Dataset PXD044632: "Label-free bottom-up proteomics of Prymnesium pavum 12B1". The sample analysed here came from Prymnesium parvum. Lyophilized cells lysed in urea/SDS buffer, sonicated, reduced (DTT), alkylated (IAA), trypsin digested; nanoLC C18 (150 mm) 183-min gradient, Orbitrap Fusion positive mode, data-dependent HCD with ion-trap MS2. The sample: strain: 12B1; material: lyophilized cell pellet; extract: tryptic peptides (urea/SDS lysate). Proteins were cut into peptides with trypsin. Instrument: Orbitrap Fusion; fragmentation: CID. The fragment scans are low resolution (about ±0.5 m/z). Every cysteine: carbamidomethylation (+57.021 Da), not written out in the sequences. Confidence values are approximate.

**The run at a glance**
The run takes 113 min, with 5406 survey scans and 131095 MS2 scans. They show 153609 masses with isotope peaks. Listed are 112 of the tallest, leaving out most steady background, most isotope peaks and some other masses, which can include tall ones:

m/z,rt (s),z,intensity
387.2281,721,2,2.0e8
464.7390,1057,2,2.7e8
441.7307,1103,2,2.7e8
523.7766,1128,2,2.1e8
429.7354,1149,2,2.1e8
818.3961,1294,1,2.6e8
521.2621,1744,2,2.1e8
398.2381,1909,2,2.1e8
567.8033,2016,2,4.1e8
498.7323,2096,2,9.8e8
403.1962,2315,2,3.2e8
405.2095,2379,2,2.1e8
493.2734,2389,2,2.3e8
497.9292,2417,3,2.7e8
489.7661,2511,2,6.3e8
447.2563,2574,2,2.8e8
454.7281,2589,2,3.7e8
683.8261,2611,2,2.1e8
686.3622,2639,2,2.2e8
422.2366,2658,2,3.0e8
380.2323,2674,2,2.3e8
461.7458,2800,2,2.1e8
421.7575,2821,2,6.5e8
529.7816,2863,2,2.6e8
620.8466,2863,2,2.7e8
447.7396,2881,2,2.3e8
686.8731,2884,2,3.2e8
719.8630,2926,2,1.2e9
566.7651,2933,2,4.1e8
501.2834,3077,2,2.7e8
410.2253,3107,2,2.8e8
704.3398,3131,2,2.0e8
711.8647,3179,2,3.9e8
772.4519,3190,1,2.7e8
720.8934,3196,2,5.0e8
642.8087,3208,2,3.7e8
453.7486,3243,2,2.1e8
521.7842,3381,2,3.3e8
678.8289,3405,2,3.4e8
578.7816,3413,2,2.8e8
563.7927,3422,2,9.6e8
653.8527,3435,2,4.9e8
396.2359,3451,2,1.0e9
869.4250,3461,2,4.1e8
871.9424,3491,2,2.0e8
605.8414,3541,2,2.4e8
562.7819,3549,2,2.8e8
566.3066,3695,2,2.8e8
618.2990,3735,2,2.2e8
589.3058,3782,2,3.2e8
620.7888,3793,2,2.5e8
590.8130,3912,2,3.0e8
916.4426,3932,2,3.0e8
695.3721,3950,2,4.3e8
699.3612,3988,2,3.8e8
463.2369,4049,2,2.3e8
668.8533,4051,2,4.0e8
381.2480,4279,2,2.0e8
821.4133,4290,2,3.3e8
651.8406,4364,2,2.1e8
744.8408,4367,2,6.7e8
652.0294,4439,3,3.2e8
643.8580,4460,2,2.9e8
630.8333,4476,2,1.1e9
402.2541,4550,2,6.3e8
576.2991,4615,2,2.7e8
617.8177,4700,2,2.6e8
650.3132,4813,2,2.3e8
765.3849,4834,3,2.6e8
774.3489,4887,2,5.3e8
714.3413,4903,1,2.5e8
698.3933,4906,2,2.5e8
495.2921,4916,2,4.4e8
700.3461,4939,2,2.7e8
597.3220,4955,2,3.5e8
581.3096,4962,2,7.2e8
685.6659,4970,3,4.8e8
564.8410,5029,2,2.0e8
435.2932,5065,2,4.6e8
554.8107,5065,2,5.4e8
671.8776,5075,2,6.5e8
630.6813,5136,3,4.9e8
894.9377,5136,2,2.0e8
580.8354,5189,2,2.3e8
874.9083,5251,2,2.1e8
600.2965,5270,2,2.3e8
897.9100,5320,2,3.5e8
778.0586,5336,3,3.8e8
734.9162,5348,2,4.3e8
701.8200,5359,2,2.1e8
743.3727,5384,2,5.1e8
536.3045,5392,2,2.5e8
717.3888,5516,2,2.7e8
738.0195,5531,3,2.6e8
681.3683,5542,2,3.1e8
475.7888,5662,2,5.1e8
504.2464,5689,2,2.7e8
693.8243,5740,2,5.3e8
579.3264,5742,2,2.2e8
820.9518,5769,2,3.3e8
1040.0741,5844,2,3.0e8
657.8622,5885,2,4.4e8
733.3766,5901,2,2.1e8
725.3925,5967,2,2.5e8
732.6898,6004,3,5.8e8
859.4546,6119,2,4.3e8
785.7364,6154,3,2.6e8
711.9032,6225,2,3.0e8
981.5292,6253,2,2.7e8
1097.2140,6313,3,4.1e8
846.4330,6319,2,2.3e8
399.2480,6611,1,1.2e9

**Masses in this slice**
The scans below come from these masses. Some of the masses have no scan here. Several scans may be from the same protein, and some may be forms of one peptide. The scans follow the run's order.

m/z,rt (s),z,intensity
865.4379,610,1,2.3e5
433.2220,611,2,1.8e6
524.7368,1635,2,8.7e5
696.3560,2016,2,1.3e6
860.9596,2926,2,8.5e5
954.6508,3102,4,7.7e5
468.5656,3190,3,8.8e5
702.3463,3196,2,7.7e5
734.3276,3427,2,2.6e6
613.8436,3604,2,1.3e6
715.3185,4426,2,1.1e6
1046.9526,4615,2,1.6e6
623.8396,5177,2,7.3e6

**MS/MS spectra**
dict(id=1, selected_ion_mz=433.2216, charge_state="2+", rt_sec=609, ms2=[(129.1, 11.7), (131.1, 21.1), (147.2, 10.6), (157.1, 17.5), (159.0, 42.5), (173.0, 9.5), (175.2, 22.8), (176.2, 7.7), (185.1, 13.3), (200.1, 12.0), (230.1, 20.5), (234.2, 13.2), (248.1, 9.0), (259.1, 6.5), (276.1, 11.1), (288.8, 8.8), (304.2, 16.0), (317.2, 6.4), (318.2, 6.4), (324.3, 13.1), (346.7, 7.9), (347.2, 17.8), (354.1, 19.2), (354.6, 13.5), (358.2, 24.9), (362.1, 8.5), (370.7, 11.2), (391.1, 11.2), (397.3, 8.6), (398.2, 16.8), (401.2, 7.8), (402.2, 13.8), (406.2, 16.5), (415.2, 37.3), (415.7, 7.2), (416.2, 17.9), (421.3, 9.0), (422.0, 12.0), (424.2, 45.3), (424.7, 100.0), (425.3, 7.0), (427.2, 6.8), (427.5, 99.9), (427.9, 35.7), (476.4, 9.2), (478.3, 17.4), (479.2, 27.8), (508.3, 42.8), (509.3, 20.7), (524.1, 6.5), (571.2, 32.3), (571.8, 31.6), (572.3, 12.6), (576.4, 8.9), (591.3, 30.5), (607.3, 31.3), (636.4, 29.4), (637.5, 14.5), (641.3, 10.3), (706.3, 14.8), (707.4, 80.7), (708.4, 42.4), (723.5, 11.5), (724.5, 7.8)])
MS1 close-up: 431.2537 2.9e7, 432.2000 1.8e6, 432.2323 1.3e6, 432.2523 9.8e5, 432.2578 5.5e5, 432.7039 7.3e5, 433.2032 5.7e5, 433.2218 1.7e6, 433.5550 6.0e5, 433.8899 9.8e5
Matched peaks:
y1 +K	147.2
y2 +T	248.1
y4 +PY	508.3
y5 +Q	636.4
y6 +A	707.4
b2 +SA	159.0
b3 +A	230.1
b4 +Q	358.2
y1-H2O	129.1
a2	131.1
a5	427.2
parent-H2O++	424.2
y5 isotope	637.5
y6 isotope	708.4
Top hit: SAAQPYTK
Estimated probability: 0.98
From: Short-chain specific acyl-CoA dehydrogenase, mitochondrial (AB1Y20_011626, A0AB34IKB8)

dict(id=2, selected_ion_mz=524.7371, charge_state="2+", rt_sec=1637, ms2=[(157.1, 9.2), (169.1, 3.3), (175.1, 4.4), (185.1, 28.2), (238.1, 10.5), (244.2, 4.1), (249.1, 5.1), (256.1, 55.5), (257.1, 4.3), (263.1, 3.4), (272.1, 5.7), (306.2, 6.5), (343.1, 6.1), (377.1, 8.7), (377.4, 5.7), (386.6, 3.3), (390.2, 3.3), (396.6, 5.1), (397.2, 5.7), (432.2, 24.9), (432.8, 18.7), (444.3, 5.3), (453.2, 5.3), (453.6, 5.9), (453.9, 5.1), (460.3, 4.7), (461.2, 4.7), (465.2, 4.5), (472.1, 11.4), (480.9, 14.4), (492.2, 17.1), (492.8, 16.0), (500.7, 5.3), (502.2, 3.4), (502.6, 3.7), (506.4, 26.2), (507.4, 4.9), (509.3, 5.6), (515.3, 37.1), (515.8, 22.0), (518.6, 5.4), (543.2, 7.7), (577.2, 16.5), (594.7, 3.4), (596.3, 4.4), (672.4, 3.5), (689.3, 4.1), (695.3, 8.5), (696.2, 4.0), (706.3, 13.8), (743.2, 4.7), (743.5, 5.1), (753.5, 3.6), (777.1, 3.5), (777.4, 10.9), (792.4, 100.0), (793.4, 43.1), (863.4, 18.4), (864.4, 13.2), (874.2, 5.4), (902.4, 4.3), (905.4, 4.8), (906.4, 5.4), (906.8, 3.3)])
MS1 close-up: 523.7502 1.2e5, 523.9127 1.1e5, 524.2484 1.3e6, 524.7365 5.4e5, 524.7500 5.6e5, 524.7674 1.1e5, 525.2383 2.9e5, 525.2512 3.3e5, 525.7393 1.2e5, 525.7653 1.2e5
Matched peaks:
y1 +R	175.1
y2 +M	306.2
y3 +A	377.1
y4 +E	506.4
y5 +A	577.2
y6 +E	706.3
y7 +A	777.4
y8 +E	906.4
b3 +AAE	272.1
b4 +A	343.1
b5 +E	472.1
b6 +A	543.2
b7 +E	672.4
b8 +A	743.2
b9 +M	874.2
y1-H2O	157.1
y6-NH3	689.3
a3	244.2
parent-H2O++	515.8
y4 isotope	507.4
Top hit: AAEAEAEAMR
Estimated probability: 0.99
From: Glucosidase 2 subunit beta (AB1Y20_011864, A0AB34IKM1)

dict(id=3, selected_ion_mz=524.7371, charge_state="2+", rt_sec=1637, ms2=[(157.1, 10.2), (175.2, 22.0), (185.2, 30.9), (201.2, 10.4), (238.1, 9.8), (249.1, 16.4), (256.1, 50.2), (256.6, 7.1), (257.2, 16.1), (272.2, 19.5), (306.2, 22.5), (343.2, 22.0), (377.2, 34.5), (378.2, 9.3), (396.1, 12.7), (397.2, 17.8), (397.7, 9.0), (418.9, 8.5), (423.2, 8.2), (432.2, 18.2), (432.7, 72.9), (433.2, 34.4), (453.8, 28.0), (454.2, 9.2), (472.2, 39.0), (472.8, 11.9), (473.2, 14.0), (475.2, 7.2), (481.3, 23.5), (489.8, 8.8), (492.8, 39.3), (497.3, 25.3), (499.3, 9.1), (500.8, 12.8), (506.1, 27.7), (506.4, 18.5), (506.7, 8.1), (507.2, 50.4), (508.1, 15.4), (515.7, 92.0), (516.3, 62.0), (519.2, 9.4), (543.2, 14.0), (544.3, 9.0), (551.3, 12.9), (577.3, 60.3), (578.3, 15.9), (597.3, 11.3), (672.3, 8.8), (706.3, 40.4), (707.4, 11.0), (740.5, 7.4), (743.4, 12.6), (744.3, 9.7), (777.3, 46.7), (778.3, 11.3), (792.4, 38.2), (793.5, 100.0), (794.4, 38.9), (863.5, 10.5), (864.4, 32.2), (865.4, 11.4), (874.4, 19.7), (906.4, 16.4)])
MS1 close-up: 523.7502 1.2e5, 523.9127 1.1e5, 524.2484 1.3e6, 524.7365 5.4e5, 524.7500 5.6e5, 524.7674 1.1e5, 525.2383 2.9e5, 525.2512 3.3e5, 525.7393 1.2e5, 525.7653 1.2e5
Same precursor as scan 2 and at about the same time. Shared peaks include that scan's y1, y2, y3, y4, y5, y6, y7 and y8.
Matched peaks:
y1 +R	175.2
y2 +M	306.2
y3 +A	377.2
y4 +E	506.1
y5 +A	577.3
y6 +E	706.3
y7 +A	777.3
y8 +E	906.4
y8++	453.8
b3 +AAE	272.2
b4 +A	343.2
b5 +E	472.2
b6 +A	543.2
b7 +E	672.3
b8 +A	743.4
b9 +M	874.4
y1-H2O	157.1
b5-H2O	454.2
parent-H2O++	515.7
y3 isotope	378.2
y5 isotope	578.3
y6 isotope	707.4
y7 isotope	778.3
Top hit: AAEAEAEAMR
Estimated probability: 0.99
From: Glucosidase 2 subunit beta (AB1Y20_011864, A0AB34IKM1)

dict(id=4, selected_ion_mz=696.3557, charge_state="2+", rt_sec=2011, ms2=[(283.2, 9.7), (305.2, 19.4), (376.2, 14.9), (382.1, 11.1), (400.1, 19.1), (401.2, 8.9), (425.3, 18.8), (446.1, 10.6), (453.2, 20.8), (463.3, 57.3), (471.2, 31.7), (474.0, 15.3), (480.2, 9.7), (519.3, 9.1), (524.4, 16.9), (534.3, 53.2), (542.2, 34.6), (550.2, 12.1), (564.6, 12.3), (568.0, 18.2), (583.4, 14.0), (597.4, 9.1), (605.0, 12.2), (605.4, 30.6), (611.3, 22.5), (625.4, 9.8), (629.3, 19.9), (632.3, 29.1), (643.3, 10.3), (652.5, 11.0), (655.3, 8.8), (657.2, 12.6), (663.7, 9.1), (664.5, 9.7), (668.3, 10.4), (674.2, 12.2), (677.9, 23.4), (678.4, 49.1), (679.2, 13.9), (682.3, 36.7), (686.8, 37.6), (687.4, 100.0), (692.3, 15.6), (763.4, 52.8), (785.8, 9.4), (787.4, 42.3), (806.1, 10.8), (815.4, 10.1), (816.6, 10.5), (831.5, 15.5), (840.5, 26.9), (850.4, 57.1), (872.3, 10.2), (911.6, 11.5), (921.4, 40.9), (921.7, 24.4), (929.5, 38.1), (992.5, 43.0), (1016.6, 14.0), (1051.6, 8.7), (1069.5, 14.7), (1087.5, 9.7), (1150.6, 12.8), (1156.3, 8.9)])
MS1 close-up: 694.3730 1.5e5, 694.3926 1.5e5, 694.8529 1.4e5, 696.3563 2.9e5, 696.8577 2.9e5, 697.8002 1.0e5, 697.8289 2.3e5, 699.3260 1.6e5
Matched peaks:
y3 +SAK	305.2
y4 +A	376.2
y5 +S	463.3
y6 +A	534.3
y7 +A	605.4
y8 +S	692.3
y9 +A	763.4
y10 +S	850.4
y11 +A	921.4
y12 +A	992.5
y14 +SA	1150.6
y15++ +V	625.4
b5	400.1
b6 +A	471.2
b7 +A	542.2
b8 +S	629.3
b10 +AS	787.4
b12 +AA	929.5
b13 +S	1016.6
b14 +A	1087.5
b6-H2O	453.2
b7-H2O	524.4
b8-H2O	611.3
b11-H2O	840.5
b14-H2O	1069.5
b5-H2O or y9++	382.1
parent-H2O++	687.4
Top hit: AAVSAAASASAASASAK
Estimated probability: 0.99
From: J domain-containing protein (AB1Y20_005561, A0AB34J4M1)

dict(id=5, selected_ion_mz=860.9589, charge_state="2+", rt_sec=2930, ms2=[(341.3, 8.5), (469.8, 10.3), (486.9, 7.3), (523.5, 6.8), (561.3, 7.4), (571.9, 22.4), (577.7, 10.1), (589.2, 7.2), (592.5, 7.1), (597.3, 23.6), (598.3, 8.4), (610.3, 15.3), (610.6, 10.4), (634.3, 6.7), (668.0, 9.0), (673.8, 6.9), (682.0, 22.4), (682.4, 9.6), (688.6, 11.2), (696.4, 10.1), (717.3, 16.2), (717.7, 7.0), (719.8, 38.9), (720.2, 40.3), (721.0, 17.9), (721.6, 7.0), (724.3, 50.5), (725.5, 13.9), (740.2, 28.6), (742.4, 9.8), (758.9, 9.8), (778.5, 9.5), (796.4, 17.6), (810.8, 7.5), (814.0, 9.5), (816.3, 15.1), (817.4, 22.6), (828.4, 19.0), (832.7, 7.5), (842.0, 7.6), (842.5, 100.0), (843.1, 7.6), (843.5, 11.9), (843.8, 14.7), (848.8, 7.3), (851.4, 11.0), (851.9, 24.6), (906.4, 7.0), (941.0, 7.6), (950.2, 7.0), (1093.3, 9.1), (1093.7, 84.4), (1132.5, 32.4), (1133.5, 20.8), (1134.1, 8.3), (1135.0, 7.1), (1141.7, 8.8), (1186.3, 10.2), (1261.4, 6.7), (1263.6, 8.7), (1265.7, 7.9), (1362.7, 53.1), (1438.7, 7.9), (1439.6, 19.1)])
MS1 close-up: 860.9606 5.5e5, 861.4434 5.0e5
Matched peaks:
y8	796.4
y11 +PVT	1093.7
y13 +AT	1265.7
y14 +P	1362.7
y14++	682.0
y15++ +A	717.7
b8	725.5
y5-H2O	523.5
y8-H2O	778.5
b4-H2O	341.3
parent-H2O++	851.9
Top hit: VSTAPATPVTPASTPPAR
Estimated probability: 0.90
From: cGMP-dependent protein kinase (AB1Y20_009593, A0AB34K668)

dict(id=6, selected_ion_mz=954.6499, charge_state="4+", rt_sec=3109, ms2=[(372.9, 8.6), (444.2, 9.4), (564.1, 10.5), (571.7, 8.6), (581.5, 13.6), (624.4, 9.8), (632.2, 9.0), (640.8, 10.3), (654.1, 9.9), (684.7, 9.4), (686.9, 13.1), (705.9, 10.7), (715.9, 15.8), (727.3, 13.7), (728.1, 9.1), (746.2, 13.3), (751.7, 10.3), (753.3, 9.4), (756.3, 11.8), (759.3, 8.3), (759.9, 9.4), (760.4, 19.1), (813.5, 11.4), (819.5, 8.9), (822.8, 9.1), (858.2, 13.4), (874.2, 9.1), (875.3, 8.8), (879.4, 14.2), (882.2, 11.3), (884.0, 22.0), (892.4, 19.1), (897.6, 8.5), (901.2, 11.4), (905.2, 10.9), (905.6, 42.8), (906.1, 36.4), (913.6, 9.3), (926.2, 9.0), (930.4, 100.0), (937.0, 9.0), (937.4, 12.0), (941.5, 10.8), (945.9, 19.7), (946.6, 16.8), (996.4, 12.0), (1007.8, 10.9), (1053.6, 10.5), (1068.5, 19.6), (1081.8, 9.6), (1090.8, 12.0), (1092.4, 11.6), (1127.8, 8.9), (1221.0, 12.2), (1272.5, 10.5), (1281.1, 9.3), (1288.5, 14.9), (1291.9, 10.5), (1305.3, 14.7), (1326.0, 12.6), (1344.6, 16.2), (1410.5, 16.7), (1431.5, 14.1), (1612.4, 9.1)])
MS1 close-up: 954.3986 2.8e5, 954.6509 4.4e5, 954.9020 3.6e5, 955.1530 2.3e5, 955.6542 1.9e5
Matched peaks: none
Top hit: none found

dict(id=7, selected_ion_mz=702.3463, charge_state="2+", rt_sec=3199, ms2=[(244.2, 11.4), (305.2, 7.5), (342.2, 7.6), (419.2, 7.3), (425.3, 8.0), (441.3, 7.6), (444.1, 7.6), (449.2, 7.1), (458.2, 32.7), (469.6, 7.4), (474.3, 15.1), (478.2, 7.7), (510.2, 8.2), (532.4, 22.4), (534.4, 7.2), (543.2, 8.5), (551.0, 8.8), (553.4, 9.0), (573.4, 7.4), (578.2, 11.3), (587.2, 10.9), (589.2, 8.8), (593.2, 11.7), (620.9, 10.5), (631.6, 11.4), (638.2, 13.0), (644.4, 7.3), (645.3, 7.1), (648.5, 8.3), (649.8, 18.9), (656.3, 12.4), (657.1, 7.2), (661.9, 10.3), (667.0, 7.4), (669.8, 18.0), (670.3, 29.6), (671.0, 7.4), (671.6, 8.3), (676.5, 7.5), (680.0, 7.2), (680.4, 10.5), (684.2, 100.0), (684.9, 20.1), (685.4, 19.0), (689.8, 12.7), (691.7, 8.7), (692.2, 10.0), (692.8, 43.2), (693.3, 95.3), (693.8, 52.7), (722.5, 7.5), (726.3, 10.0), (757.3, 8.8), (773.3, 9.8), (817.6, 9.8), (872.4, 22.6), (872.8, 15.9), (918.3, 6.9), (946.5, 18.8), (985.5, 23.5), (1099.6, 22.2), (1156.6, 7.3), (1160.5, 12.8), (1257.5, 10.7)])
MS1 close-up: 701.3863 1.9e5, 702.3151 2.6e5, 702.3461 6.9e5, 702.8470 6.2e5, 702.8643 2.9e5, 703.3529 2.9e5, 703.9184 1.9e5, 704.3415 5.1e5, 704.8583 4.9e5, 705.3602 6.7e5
Matched peaks:
y3 +GTK	305.2
y4 +N	419.2
y5 +L	532.4
y6 +V	631.6
y7 +W	817.6
y8 +E	946.5
b4	458.2
b5 +E	587.2
b6 +W	773.3
b7 +V	872.4
b8 +L	985.5
b9 +N	1099.6
b10 +G	1156.6
b11 +T	1257.5
b4-NH3	441.3
parent-H2O++	693.3
Top hit: REGDEWVLNGTK
Estimated probability: 0.99
From: Short-chain specific acyl-CoA dehydrogenase, mitochondrial (AB1Y20_011626, A0AB34IKB8)

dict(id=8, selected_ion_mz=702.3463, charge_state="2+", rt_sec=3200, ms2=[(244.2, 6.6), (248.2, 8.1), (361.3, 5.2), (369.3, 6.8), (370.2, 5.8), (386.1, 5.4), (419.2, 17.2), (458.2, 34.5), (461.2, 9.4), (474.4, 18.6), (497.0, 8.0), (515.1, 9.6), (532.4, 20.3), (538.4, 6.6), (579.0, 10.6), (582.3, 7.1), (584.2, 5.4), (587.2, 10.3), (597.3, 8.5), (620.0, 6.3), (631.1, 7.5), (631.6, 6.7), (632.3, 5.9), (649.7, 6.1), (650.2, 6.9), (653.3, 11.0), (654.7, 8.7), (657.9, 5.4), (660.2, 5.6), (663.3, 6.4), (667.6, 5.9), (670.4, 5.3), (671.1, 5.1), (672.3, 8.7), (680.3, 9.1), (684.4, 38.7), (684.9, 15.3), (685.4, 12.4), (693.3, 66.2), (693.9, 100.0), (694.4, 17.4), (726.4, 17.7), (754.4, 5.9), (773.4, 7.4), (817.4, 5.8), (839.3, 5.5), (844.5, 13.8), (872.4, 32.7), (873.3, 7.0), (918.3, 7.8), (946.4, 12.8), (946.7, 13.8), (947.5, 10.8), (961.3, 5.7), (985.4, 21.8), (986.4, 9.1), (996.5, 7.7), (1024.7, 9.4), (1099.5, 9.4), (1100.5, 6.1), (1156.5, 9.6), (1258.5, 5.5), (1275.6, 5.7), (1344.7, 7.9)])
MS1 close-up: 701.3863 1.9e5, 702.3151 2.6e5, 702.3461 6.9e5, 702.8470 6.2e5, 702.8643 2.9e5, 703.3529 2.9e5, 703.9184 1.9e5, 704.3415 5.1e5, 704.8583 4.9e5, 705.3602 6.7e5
Same precursor as scan 7 and at about the same time. Shared peaks include scan 7's b7, b8, b9, b10, y4, y5, y7 and y8.
Matched peaks:
y2 +TK	248.2
y4 +NG	419.2
y5 +L	532.4
y7 +WV	817.4
y8 +E	946.4
b4	458.2
b5 +E	587.2
b6 +W	773.4
b7 +V	872.4
b8 +L	985.4
b9 +N	1099.5
b10 +G	1156.5
b10++	579.0
parent-H2O++	693.3
b7 isotope	873.3
b8 isotope	986.4
Top hit: REGDEWVLNGTK
Estimated probability: 0.99
From: Short-chain specific acyl-CoA dehydrogenase, mitochondrial (AB1Y20_011626, A0AB34IKB8)

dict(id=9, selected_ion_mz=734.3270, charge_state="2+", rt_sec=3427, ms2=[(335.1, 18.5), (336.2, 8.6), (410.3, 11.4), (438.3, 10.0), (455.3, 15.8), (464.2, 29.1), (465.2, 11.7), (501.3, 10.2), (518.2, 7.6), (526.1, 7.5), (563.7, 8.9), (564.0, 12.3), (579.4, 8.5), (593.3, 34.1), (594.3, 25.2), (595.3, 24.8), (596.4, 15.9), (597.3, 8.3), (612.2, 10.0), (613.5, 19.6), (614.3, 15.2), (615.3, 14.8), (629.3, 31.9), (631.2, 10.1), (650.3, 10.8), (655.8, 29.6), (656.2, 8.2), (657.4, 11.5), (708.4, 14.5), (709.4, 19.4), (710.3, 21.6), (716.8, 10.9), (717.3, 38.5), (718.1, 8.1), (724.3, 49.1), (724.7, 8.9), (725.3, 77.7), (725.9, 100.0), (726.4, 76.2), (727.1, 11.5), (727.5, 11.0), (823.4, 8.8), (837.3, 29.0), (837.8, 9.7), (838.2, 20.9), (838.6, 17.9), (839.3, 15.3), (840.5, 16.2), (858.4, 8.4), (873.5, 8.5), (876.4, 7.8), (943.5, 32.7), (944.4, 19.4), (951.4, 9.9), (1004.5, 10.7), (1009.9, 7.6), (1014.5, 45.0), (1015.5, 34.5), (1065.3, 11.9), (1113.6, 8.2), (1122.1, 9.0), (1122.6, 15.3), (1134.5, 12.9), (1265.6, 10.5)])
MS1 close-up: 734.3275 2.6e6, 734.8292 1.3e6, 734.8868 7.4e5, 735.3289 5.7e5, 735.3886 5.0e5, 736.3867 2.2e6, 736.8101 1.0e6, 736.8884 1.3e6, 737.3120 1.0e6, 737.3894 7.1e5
Matched peaks:
y2 +CR	335.1
y3 +E	464.2
y4 +E	593.3
y5 +M	724.3
y6 +I	837.3
b6	518.2
b7 +L	631.2
b10 +IME	1004.5
b6-NH3	501.3
b9-NH3	858.4
a12	1265.6
parent-H2O++	725.3
y3 isotope	465.2
Top hit: ASSTGNLIMEECR
Estimated probability: 0.99
From: Short-chain specific acyl-CoA dehydrogenase, mitochondrial (AB1Y20_011626, A0AB34IKB8)

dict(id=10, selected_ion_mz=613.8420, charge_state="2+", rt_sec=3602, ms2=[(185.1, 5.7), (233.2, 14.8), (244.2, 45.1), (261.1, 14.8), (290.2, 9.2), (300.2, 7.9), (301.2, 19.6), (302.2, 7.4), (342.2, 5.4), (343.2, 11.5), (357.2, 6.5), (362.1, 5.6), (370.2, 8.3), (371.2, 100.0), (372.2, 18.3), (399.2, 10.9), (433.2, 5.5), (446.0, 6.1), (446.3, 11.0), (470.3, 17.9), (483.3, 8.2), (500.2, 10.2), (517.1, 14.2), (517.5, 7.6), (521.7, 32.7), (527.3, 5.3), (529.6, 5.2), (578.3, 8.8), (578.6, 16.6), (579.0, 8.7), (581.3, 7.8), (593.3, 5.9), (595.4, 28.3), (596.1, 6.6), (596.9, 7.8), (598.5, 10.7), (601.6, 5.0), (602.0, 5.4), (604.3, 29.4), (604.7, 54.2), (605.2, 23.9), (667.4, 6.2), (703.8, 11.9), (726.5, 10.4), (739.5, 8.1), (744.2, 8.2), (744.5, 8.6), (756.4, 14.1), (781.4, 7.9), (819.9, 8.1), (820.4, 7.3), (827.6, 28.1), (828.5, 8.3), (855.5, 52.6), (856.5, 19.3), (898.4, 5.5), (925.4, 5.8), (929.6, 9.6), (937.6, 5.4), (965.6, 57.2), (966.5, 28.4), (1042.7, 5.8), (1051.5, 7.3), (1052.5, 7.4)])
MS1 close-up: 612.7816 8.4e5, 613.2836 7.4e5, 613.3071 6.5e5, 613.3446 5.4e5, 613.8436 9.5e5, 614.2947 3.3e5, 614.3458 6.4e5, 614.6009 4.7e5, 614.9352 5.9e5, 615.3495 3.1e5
Matched peaks:
y2 +DR	290.2
y4 +GV	446.3
y5 +A	517.1
y7 +QV	744.5
y9 +GQ	929.6
y10 +L	1042.7
y10++	521.7
b2 +LA	185.1
b5 +LGQ	483.3
b8 +QVA	781.4
b10 +GV	937.6
b11 +D	1052.5
y3-H2O	371.2
y5-NH3	500.2
y7-H2O	726.5
y8-NH3	855.5
b6-H2O	593.3
b9-H2O	820.4
parent-H2O++	604.7
y3-H2O isotope	372.2
y8-NH3 isotope	856.5
Top hit: LALGQQVAGVDR
Estimated probability: 0.99
From: Glucosidase 2 subunit beta (AB1Y20_011864, A0AB34IKM1)

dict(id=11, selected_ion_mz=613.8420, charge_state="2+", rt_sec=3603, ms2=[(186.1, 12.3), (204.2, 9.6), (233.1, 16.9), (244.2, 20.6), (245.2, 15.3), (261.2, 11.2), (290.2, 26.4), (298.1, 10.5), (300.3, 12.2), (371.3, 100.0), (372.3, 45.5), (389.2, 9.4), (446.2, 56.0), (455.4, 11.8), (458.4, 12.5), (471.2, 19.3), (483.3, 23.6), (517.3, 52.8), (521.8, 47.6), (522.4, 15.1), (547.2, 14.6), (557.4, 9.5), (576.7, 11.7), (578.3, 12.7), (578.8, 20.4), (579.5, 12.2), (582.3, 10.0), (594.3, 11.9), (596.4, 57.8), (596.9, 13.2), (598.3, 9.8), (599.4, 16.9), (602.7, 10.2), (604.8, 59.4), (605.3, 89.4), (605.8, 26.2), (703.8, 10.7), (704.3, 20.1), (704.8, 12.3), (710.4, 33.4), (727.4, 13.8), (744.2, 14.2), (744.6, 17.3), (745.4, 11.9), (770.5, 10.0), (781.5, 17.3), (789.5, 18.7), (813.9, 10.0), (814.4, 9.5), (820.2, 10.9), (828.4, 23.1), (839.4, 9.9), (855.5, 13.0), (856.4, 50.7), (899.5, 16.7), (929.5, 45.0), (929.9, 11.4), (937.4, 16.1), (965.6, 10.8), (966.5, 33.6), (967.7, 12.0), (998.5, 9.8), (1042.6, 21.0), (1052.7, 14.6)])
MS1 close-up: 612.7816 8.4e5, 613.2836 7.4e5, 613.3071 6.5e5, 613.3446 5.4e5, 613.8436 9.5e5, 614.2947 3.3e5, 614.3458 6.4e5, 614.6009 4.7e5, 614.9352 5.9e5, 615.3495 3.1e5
Same precursor as scan 10 and at about the same time. Shared peaks include that scan's b8, b11, y2, y4, y5, y9, y10 and y10++.
Matched peaks:
y2 +DR	290.2
y3 +V	389.2
y4 +G	446.2
y5 +A	517.3
y9	929.5
y10 +L	1042.6
y10++	521.8
y11++ +A	557.4
b3 +LAL	298.1
b5 +GQ	483.3
b7 +QV	710.4
b8 +A	781.5
b11 +GVD	1052.7
y6-H2O	598.3
y7-NH3	727.4
parent-H2O++	605.3
Top hit: LALGQQVAGVDR
Estimated probability: 0.99
From: Glucosidase 2 subunit beta (AB1Y20_011864, A0AB34IKM1)

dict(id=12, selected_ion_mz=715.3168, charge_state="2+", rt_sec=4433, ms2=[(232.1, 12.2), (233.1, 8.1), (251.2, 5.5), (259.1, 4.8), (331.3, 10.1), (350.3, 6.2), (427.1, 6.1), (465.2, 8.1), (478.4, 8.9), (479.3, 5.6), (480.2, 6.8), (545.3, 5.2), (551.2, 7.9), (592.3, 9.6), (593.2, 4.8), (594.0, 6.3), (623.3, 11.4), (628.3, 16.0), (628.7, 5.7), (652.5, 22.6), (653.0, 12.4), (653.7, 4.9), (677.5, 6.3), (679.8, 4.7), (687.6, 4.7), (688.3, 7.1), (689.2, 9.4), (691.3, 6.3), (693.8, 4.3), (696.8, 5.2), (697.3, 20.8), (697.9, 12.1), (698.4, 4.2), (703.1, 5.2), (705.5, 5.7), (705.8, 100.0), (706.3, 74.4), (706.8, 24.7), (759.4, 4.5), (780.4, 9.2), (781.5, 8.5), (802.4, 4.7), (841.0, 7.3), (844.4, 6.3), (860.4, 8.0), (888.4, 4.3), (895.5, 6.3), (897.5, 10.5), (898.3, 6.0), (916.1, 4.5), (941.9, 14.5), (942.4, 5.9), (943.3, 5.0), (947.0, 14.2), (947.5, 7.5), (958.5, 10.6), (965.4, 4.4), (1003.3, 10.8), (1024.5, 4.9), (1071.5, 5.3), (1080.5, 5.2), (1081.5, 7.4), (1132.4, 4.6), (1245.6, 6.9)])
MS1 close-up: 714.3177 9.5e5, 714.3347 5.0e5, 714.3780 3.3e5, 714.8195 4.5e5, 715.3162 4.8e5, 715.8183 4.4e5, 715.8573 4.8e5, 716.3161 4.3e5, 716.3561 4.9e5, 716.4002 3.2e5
Matched peaks:
y4	465.2
y5 +Y	628.3
y6 +M	759.4
y7 +E	888.4
y8 +D	1003.3
y9 +E	1132.4
y10 +L	1245.6
y10++	623.3
y11++ +L	679.8
b4	427.1
b7 +DEM	802.4
b8 +Y	965.4
b8-H2O	947.5
parent-H2O++	705.8
Top hit: ALLEDEMYCASK
Estimated probability: 0.99
From: Uncharacterized protein (AB1Y20_014545, A0AB34ICB4)

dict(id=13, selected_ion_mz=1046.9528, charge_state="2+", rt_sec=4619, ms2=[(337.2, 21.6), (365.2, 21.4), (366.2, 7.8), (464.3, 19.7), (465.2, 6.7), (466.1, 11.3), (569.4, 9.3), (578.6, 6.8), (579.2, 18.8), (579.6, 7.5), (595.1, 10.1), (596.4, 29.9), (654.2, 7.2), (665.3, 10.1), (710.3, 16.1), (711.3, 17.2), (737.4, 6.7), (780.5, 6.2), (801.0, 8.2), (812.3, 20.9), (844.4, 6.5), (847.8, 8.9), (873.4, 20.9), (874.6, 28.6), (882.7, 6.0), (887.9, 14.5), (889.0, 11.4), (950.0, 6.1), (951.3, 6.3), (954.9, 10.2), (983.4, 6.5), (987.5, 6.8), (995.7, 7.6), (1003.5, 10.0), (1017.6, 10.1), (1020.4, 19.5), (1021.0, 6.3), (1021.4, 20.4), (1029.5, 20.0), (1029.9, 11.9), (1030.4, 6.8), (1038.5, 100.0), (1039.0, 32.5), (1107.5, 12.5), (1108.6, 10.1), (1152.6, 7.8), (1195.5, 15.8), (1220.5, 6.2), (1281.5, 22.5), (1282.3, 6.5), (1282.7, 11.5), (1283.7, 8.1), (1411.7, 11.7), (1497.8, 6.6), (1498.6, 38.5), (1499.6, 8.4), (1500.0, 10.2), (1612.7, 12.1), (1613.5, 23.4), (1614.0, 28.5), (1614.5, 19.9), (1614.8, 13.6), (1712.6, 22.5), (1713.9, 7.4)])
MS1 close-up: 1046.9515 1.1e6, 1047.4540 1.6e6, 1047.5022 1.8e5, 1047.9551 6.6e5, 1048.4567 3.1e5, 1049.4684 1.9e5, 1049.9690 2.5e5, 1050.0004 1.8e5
Matched peaks: none
Top hit: no confident match

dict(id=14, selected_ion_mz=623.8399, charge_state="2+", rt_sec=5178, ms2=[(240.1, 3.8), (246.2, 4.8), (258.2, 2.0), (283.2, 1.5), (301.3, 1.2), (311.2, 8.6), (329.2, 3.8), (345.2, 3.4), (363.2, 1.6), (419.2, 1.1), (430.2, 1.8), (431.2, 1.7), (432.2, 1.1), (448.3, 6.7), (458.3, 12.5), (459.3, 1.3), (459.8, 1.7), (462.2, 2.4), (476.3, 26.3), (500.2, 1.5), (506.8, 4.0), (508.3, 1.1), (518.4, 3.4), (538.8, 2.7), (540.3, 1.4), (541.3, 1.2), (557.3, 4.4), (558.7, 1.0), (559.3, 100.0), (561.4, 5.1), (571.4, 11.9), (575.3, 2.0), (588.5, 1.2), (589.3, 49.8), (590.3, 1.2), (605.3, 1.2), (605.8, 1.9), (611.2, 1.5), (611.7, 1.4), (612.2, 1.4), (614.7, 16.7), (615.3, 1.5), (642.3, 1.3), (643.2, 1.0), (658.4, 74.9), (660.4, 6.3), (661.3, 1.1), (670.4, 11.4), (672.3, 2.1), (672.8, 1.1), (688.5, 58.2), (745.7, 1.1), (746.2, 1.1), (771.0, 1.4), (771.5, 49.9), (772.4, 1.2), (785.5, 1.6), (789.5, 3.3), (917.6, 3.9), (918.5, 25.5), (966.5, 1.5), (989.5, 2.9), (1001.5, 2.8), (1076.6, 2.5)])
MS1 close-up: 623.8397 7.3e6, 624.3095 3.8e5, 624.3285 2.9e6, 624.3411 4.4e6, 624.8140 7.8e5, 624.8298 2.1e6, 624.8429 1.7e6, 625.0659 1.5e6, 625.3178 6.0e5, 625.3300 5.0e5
Matched peaks:
y2 +AR	246.2
y4 +TD	462.2
y5 +P	559.3
y6 +V	658.4
y7 +I	771.5
y8 +F	918.5
y9 +A	989.5
y10 +S	1076.6
y10++	538.8
b4	329.2
b5 +F	476.3
b6 +I	589.3
b7 +V	688.5
b10 +PTD	1001.5
b3-H2O	240.1
b4-H2O	311.2
b5-H2O	458.3
b6-H2O	571.4
b7-H2O	670.4
a5	448.3
a6	561.4
a7	660.4
parent-H2O++	614.7
b5-H2O isotope	459.3
b6 isotope	590.3
y7 isotope	772.4
Top hit: GLSAFIVPTDAR
Estimated probability: 0.99
From: Short-chain specific acyl-CoA dehydrogenase, mitochondrial (AB1Y20_011626, A0AB34IKB8)

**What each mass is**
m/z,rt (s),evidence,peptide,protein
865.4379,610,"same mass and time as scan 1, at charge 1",SAAQPYTK,"Short-chain specific acyl-CoA dehydrogenase, mitochondrial (A0AB34IKB8)"
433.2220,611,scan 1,SAAQPYTK,"Short-chain specific acyl-CoA dehydrogenase, mitochondrial (A0AB34IKB8)"
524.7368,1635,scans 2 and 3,AAEAEAEAMR,Glucosidase 2 subunit beta (A0AB34IKM1)
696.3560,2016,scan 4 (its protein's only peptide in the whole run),AAVSAAASASAASASAK,J domain-containing protein (A0AB34J4M1) (rests on one peptide)
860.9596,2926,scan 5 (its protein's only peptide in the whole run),VSTAPATPVTPASTPPAR,cGMP-dependent protein kinase (A0AB34K668) (rests on one peptide)
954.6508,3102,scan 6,not assigned,-
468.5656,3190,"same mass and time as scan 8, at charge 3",REGDEWVLNGTK,"Short-chain specific acyl-CoA dehydrogenase, mitochondrial (A0AB34IKB8)"
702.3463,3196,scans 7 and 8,REGDEWVLNGTK,"Short-chain specific acyl-CoA dehydrogenase, mitochondrial (A0AB34IKB8)"
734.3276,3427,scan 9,ASSTGNLIMEECR,"Short-chain specific acyl-CoA dehydrogenase, mitochondrial (A0AB34IKB8)"
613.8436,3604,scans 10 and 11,LALGQQVAGVDR,Glucosidase 2 subunit beta (A0AB34IKM1)
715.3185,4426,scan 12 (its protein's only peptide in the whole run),ALLEDEMYCASK,Uncharacterized protein (A0AB34ICB4) (rests on one peptide)
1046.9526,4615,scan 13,not assigned,-
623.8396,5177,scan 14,GLSAFIVPTDAR,"Short-chain specific acyl-CoA dehydrogenase, mitochondrial (A0AB34IKB8)"

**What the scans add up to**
- Scans 1, 7, 8, 9 and 14: 4 peptides of Short-chain specific acyl-CoA dehydrogenase, mitochondrial (AB1Y20_011626, A0AB34IKB8). These scans cover residues 171-182, 208-219, 234-246 and 335-342 of its 411 residues.
- Scans 2, 3, 10 and 11: 2 peptides of Glucosidase 2 subunit beta (AB1Y20_011864, A0AB34IKM1). These scans cover residues 113-122 and 207-218 of its 530 residues.